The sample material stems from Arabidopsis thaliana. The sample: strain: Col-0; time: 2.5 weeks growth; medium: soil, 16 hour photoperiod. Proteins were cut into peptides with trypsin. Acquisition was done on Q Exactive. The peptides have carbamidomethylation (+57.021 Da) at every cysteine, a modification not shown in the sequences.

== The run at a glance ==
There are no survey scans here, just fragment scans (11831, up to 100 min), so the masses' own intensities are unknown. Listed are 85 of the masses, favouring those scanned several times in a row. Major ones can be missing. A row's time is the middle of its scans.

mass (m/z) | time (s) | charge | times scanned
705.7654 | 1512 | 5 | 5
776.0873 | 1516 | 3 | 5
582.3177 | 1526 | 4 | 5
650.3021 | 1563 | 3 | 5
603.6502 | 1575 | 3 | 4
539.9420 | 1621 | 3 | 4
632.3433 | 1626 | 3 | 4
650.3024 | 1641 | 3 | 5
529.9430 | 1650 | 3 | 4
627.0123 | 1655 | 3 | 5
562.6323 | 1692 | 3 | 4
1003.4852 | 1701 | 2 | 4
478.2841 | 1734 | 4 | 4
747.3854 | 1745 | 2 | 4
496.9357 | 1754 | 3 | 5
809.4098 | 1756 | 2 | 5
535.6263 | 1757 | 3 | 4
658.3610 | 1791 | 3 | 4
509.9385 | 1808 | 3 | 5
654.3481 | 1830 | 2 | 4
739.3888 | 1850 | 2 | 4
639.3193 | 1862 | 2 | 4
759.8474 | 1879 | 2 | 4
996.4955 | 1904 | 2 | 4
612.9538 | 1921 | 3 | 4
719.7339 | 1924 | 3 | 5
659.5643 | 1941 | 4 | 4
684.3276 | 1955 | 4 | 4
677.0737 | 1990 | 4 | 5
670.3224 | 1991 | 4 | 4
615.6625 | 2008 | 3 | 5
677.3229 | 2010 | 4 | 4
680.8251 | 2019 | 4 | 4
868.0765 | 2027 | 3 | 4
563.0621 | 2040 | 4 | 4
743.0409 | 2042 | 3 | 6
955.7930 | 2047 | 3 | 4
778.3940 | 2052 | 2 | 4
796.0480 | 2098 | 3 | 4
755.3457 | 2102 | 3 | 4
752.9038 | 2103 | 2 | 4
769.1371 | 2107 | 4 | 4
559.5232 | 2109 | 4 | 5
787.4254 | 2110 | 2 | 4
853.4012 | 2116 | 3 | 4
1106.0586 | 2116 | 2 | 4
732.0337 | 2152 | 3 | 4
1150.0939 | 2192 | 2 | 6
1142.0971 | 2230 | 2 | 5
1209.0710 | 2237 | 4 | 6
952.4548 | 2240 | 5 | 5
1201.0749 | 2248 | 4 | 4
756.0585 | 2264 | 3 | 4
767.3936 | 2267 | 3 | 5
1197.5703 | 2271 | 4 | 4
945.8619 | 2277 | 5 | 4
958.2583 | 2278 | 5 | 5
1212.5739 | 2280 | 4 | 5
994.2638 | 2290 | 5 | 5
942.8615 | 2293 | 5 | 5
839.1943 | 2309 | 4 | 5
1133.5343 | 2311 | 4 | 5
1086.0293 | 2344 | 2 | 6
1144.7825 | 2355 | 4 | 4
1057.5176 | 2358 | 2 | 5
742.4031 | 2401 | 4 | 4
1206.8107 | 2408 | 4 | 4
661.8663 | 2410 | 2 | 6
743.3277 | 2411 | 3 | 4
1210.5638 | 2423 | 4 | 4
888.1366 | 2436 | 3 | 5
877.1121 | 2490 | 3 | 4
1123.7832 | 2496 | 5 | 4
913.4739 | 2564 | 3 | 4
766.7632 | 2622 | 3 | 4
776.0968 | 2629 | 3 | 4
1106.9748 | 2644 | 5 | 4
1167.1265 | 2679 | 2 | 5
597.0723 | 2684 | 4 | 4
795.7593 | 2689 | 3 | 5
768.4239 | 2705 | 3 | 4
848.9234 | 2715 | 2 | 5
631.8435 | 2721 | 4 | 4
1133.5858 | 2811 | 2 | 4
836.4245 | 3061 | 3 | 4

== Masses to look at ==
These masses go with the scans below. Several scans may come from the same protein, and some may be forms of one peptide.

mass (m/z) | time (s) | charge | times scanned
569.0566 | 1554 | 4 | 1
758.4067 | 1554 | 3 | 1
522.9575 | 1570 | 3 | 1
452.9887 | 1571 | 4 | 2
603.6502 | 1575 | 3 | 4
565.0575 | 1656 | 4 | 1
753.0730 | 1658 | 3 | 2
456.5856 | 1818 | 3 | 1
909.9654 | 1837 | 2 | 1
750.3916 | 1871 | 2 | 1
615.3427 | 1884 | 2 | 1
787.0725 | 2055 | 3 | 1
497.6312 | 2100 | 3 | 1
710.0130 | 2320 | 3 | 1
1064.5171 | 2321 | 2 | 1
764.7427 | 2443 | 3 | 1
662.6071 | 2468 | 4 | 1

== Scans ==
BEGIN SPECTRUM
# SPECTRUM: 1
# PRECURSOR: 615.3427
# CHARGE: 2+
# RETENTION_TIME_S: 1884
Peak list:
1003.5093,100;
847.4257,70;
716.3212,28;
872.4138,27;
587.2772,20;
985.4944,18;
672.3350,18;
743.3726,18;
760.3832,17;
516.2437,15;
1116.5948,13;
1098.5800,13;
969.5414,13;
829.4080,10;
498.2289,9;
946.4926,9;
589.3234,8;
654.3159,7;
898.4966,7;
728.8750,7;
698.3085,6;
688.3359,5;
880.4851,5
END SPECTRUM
Peaks accounted for:
589.32: y5
760.38: y7
847.43: y8
946.49: y9
1003.51: y10
1116.59: y11
898.50: b9
969.54: b10
1098.58: b11
829.41: y8-H2O
985.49: y10-H2O
880.49: b9-H2O
Call: LLGVSGNKEAEL [secure, 99%]

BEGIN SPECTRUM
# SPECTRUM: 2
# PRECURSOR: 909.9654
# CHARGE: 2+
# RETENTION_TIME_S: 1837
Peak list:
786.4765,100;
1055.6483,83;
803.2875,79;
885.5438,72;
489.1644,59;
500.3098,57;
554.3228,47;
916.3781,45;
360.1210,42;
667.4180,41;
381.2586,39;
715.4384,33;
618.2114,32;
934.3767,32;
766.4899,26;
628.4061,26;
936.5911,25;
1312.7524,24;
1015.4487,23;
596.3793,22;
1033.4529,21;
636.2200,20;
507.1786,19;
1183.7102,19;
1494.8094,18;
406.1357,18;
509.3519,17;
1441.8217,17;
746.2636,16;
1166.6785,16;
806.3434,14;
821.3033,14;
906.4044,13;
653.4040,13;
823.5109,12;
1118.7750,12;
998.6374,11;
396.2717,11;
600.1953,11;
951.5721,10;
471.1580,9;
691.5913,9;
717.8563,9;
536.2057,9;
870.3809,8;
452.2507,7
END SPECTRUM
Peaks accounted for:
500.31: y5
628.41: y6
715.44: y7
786.48: y8
885.54: y9
998.64: y10
1055.65: y11
1183.71: y12
1312.75: y13
507.18: b4
636.22: b5
821.30: b7
1033.45: b9
1166.68: y12-NH3
360.12: b3-H2O
489.16: b4-H2O
618.21: b5-H2O
746.26: b6-H2O
803.29: b7-H2O
916.38: b8-H2O
1015.45: b9-H2O
Call: ETM(+15.99)EEQGLVASKPVAIT [secure, 99%]

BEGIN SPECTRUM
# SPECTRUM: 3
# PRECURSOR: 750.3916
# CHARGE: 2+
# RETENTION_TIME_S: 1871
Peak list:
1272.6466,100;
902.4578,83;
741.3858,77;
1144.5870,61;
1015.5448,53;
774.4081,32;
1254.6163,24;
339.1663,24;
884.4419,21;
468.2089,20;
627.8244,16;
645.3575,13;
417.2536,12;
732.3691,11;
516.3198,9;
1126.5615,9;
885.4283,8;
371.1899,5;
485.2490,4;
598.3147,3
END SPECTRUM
Peaks accounted for:
417.25: y3
516.32: y4
645.36: y5
774.41: y6
902.46: y7
1015.54: y8
1144.59: y9
1272.65: y10
598.31: b5
884.44: y7-H2O
885.43: y7-NH3
1126.56: y9-H2O
1254.62: y10-H2O
627.82: y10-H2O^2
339.17: b3-NH3
468.21: b4-NH3
741.39: p-H2O^2
Call: QVQEIQEEVLER [secure, 99%]

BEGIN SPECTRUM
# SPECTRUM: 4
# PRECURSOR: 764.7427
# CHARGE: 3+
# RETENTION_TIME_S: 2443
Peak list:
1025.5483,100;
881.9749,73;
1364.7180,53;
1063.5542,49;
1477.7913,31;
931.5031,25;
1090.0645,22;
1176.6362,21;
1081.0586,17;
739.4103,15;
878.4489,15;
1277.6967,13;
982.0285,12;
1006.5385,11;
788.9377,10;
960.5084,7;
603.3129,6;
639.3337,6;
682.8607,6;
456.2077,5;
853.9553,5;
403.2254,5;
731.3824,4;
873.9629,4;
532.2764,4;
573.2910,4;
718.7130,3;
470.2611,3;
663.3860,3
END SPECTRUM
Peaks accounted for:
403.23: y3
532.28: y4
603.31: y5
731.38: y6
878.45: y7
1006.54: y8
1063.55: y9
1176.64: y10
1277.70: y11
639.33: y11^2
1364.72: y12
682.86: y12^2
1477.79: y13
739.41: y13^2
788.94: y14^2
881.97: y16^2
931.50: y17^2
982.03: y18^2
1025.55: y19^2
1090.06: y20^2
1081.06: y20-H2O^2
Call: IESTVGEVLSTIGKFQAEQQK [secure, 99%]

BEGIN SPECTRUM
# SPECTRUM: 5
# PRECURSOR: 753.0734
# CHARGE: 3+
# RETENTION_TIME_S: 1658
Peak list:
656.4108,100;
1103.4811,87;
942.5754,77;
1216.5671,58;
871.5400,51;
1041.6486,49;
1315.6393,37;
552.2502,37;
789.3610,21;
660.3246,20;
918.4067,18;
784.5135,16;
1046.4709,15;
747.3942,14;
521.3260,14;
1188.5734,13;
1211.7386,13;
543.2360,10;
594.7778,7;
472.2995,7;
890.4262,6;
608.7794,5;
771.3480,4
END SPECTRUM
Peaks accounted for:
656.41: y6
784.51: y7
871.54: y8
942.58: y9
1041.65: y10
521.33: y10^2
1211.74: y12
660.32: b6
789.36: b7
918.41: b8
1046.47: b9
1103.48: b10
552.25: b10^2
1216.57: b11
608.78: b11^2
1315.64: b12
771.35: b7-H2O
543.24: b10-H2O^2
1188.57: a11
747.39: p-NH3^3
Call: AARETMEEQGLVASKPVAITR [secure, 99%]

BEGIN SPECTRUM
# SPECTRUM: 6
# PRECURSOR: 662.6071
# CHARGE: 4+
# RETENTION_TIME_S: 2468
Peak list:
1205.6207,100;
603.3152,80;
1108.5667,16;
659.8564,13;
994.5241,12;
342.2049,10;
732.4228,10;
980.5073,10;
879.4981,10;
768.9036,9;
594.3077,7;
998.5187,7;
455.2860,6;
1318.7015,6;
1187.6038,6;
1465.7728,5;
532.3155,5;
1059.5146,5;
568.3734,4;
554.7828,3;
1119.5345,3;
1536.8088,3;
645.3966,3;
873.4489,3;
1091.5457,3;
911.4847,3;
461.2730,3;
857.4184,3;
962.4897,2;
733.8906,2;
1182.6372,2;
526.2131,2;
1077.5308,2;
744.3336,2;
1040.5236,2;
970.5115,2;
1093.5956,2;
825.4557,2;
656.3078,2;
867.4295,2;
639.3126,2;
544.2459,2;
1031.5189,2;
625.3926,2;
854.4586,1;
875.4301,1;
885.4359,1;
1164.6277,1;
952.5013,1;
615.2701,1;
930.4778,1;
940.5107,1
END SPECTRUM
Peaks accounted for:
1205.62: y9
603.32: y9^2
1318.70: y10
659.86: y10^2
1187.60: b11
594.31: y9-H2O^2
Call: MLQYPPSVVATAAIWILM(+15.99)EDKVR [uncertain, 60%]

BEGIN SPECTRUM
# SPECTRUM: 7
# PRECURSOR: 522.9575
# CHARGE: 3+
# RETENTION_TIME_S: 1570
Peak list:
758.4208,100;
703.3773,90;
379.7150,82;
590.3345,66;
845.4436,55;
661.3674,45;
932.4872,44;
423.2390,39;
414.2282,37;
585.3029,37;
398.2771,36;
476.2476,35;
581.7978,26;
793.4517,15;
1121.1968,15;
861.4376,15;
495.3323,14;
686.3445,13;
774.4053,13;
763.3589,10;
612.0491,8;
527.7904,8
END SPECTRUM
Peaks accounted for:
476.25: y4
703.38: y6
774.41: y7
861.44: y8
585.30: y11^2
398.28: b4
495.33: b5
793.45: b8
661.37: b13^2
686.34: y6-NH3
Call: KIGVPPNSANLTEAR [secure, 99%]

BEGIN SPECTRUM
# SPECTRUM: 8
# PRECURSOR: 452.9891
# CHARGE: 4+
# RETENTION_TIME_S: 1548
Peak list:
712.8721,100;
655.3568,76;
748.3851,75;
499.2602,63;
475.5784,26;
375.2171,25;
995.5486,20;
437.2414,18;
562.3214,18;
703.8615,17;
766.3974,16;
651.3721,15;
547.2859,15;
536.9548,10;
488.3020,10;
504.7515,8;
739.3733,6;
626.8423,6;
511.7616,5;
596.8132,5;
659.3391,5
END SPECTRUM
Peaks accounted for:
375.22: y3
488.30: y4
651.37: y5
766.40: y6
995.55: y8
562.32: y9^2
626.84: y10^2
655.36: y11^2
437.24: y11^3
712.87: y12^2
475.58: y12^3
748.39: y13^2
499.26: y13^3
536.95: y14^3
703.86: y12-H2O^2
739.37: y13-H2O^2
Call: EALADGEKTKDYIVEK [secure, 99%]

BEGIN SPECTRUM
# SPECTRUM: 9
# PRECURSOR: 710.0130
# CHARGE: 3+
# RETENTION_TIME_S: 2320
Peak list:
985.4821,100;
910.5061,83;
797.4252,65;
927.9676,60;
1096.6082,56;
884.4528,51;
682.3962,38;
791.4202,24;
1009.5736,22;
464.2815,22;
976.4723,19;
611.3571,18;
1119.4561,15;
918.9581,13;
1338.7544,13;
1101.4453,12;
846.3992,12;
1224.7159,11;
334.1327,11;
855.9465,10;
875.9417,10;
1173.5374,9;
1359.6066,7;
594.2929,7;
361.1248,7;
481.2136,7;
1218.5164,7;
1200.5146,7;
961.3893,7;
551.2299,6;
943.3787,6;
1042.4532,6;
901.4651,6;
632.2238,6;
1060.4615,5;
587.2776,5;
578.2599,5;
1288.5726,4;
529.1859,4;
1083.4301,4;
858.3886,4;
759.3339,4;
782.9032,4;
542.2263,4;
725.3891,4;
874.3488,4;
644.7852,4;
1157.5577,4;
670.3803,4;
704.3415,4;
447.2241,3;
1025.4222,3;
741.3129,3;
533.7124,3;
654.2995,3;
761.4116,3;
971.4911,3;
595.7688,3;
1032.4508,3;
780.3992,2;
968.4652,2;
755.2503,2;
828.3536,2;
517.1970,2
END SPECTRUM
Peaks accounted for:
464.28: y4
611.36: y5
682.40: y6
797.43: y7
910.51: y8
1009.57: y9
1096.61: y10
1224.72: y11
1338.75: y12
791.42: y14^2
855.95: y15^2
884.45: y16^2
927.97: y17^2
985.48: y18^2
1119.46: b11
1218.52: b12
759.33: b15^2
780.40: y7-NH3
725.39: y13-H2O^2
782.90: y14-NH3^2
875.94: y16-NH3^2
918.96: y17-H2O^2
976.47: y18-H2O^2
529.19: b6-H2O
1101.45: b11-H2O
551.23: b11-H2O^2
1200.51: b12-H2O
704.34: p-NH3^3
447.22: int. LDAF
481.21: int. DAFF
Call: GTDSGENENKSVLDAFFLGK [secure, 99%]

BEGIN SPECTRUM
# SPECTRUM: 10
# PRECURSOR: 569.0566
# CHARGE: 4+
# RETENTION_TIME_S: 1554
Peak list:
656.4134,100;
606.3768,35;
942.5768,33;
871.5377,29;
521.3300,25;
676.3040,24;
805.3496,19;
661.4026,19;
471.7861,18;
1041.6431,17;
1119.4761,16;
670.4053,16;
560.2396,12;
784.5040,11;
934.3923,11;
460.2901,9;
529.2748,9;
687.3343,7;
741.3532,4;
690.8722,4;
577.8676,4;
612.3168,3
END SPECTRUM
Against scan 5, this peptide measures about 16.00 Da heavier. The peaks in common include that scan's y6, y7, y8, y9, y10 and y10^2. Shifted by that mass, divided by the ion's charge: scan 5's b7 to 805.35, b8 to 934.39, b10 to 1119.48, b10^2 to 560.24.
Peaks accounted for:
460.29: y4
656.41: y6
784.50: y7
871.54: y8
942.58: y9
471.79: y9^2
1041.64: y10
521.33: y10^2
577.87: y11^2
606.38: y12^2
670.41: y13^2
529.27: b5
676.30: b6
805.35: b7
934.39: b8
1119.48: b10
560.24: b10^2
661.40: y13-H2O^2
741.35: b7-CH4SO
Call: AARETM(+15.99)EEQGLVASKPVAITR [secure, 99%]

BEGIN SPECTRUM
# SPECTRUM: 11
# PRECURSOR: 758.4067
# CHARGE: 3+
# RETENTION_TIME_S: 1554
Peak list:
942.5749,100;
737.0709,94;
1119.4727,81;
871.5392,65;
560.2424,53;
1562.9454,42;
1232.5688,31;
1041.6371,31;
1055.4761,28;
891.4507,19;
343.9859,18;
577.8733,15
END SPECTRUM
Same neutral mass as scan 10, in a different charge state and at about the same time. Shared peaks include scan 10's b10, b10^2, y8, y9, y10 and y11^2.
Peaks accounted for:
871.54: y8
942.57: y9
1041.64: y10
577.87: y11^2
1119.47: b10
560.24: b10^2
1232.57: b11
1055.48: b10-CH4SO
737.07: p-CH4SO^3
Call: AARETM(+15.99)EEQGLVASKPVAITR [uncertain, 60%]

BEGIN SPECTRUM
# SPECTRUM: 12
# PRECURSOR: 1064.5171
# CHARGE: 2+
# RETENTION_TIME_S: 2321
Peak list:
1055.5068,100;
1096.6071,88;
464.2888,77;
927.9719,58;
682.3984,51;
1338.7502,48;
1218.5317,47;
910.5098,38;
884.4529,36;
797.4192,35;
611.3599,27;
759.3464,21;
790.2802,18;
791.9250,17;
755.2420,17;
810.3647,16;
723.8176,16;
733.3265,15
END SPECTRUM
Same neutral mass as scan 9, in a different charge state and at about the same time. Shared peaks include that scan's y5, y6, y7, y8, y10, y12, y16^2 and y17^2.
Peaks accounted for:
464.29: y4
611.36: y5
682.40: y6
797.42: y7
910.51: y8
1096.61: y10
1338.75: y12
884.45: y16^2
927.97: y17^2
790.28: b8
1218.53: b12
723.82: b14^2
759.35: b15^2
1055.51: p-H2O^2
Call: GTDSGENENKSVLDAFFLGK [probable, 90%]

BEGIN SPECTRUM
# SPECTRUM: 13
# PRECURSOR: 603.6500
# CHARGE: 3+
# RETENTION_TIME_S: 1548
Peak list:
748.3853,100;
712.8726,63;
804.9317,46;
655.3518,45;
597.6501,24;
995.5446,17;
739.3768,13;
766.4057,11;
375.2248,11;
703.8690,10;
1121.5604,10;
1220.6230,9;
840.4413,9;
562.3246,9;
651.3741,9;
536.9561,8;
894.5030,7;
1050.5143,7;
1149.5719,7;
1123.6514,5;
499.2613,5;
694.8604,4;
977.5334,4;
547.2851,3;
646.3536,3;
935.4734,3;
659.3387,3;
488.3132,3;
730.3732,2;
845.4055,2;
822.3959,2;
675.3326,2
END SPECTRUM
Same neutral mass as scan 8, at another charge and at about the same time. The peaks in common include that scan's y6, y8, y9^2, y11^2, y12^2, y13^2, y13^3 and y14^3.
Peaks accounted for:
375.22: y3
488.31: y4
651.37: y5
766.41: y6
894.50: y7
995.54: y8
1123.65: y9
562.32: y9^2
655.35: y11^2
712.87: y12^2
748.39: y13^2
499.26: y13^3
804.93: y14^2
536.96: y14^3
840.44: y15^2
977.53: y8-H2O
646.35: y11-H2O^2
703.87: y12-H2O^2
739.38: y13-H2O^2
597.65: p-H2O^3
Call: EALADGEKTKDYIVEK [secure, 99%]

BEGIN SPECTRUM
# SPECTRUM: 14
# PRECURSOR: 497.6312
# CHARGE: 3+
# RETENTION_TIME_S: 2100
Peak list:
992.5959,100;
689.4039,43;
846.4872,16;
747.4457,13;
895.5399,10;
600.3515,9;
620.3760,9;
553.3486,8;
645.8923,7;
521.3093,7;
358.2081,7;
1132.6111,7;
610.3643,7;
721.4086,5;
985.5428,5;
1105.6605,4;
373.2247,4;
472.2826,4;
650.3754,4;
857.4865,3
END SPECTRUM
Peaks accounted for:
521.31: y4
620.38: y5
895.54: y7
992.60: y8
1105.66: y9
553.35: y9^2
610.36: y10^2
645.89: y11^2
689.40: y12^2
373.22: int. PFK
600.35: int. PFKVQ
Call: ISANLPFKVQFVK [secure, 99%]

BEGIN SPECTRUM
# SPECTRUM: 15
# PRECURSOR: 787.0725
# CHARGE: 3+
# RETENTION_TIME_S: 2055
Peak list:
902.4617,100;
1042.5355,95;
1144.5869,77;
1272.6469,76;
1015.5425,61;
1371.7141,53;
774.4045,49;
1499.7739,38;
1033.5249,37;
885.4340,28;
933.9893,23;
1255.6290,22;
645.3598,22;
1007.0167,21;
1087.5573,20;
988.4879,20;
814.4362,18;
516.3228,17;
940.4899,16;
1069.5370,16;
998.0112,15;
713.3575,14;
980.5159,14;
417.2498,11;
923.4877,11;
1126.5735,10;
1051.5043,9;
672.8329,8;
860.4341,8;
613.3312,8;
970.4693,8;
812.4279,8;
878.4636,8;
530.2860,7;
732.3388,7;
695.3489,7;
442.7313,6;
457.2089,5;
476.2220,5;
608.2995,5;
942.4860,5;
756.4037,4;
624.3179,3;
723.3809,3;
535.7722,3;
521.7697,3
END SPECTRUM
Compared with scan 3, this peptide measures about 859.43 Da heavier. Shared peaks include scan 3's y3, y4, y5, y6, y7, y8, y9 and y10.
Peaks accounted for:
417.25: y3
516.32: y4
645.36: y5
774.40: y6
902.46: y7
1015.54: y8
1144.59: y9
1272.65: y10
1371.71: y11
1499.77: y12
814.44: y13^2
878.46: y14^2
942.49: y15^2
1007.02: y16^2
1042.54: y17^2
476.22: b4
732.34: b6
860.43: b7
988.49: b8
1087.56: b9
672.83: b11^2
885.43: y7-NH3
442.73: y7-H2O^2
1126.57: y9-H2O
1255.63: y10-NH3
933.99: y15-NH3^2
998.01: y16-H2O^2
1033.52: y17-H2O^2
970.47: b8-H2O
1069.54: b9-H2O
535.77: b9-NH3^2
457.21: int. QAEQ
Call: FQAEQQKQVQEIQEEVLER [secure, 99%]

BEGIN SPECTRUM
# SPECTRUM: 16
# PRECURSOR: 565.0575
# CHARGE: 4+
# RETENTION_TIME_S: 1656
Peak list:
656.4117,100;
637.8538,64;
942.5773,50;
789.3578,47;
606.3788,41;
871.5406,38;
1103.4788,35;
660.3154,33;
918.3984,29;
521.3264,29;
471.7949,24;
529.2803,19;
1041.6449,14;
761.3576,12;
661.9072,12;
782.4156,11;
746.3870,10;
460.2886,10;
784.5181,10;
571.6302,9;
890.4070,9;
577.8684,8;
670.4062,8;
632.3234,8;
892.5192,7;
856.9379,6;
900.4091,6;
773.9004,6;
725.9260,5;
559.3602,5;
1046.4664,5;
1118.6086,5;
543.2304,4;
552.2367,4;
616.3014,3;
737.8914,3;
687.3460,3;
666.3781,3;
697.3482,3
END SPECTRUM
The same neutral mass as scan 5, at another charge and at about the same time. The peaks in common include scan 5's b8, b9, b10, y6, y8, y9, y10 and y10^2.
Peaks accounted for:
460.29: y4
559.36: y5
656.41: y6
871.54: y8
942.58: y9
471.79: y9^2
1041.64: y10
521.33: y10^2
577.87: y11^2
606.38: y12^2
670.41: y13^2
529.28: b5
660.32: b6
789.36: b7
918.40: b8
1046.47: b9
1103.48: b10
725.93: y14-H2O^2
632.32: a6
890.41: a8
Call: AARETMEEQGLVASKPVAITR [secure, 99%]

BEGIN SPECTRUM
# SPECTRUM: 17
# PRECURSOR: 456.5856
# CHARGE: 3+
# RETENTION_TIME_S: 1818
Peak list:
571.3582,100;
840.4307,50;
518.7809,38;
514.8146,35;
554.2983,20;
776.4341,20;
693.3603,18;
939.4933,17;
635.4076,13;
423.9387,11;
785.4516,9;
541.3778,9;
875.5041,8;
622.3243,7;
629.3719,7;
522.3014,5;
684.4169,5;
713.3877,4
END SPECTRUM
Peaks accounted for:
622.32: y5
693.36: y6
840.43: y7
939.49: y8
518.78: y9^2
554.30: y10^2
776.43: y7-CH4SO
875.50: y8-CH4SO
522.30: y10-CH4SO^2
Call: FIAPVFAEM(+15.99)AKK [secure, 99%]

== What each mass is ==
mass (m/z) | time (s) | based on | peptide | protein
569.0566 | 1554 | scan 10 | AARETM(+15.99)EEQGLVASKPVAITR | At4g13200
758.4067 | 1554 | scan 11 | AARETM(+15.99)EEQGLVASKPVAITR (uncertain) | At4g13200, if the peptide is right
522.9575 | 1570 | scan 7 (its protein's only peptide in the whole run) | KIGVPPNSANLTEAR | At3g12260 (rests on one peptide)
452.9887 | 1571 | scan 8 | EALADGEKTKDYIVEK | COR15B
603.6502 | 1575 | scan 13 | EALADGEKTKDYIVEK | COR15B
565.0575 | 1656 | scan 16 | AARETMEEQGLVASKPVAITR | At4g13200
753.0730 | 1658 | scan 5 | AARETMEEQGLVASKPVAITR | At4g13200
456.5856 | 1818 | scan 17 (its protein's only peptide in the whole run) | FIAPVFAEM(+15.99)AKK | TRX5 (rests on one peptide)
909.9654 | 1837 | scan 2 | ETM(+15.99)EEQGLVASKPVAIT | At4g13200
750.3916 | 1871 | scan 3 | QVQEIQEEVLER | At4g13200
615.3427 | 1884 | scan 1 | LLGVSGNKEAEL | GRXC4
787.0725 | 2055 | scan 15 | FQAEQQKQVQEIQEEVLER | At4g13200
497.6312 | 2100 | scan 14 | ISANLPFKVQFVK | FTRA2
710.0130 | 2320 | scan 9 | GTDSGENENKSVLDAFFLGK | At4g13200
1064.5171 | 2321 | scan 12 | GTDSGENENKSVLDAFFLGK | At4g13200
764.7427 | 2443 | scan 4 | IESTVGEVLSTIGKFQAEQQK | At4g13200
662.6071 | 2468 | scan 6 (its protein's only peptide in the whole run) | MLQYPPSVVATAAIWILM(+15.99)EDKVR (uncertain) | Cyclin-like domain-containing protein (A0A5S9Y0X7), if the peptide is right (rests on one peptide)

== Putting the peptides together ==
- Scans 2, 3, 4, 5, 9, 10, 12, 15 and 16: 6 peptides of Uncharacterized protein At4g13200, chloroplastic (At4g13200, Q8LDV3). These scans cover residues 61-80, 90-122 and 130-150 of its 185 residues. Scan 11 may belong here too.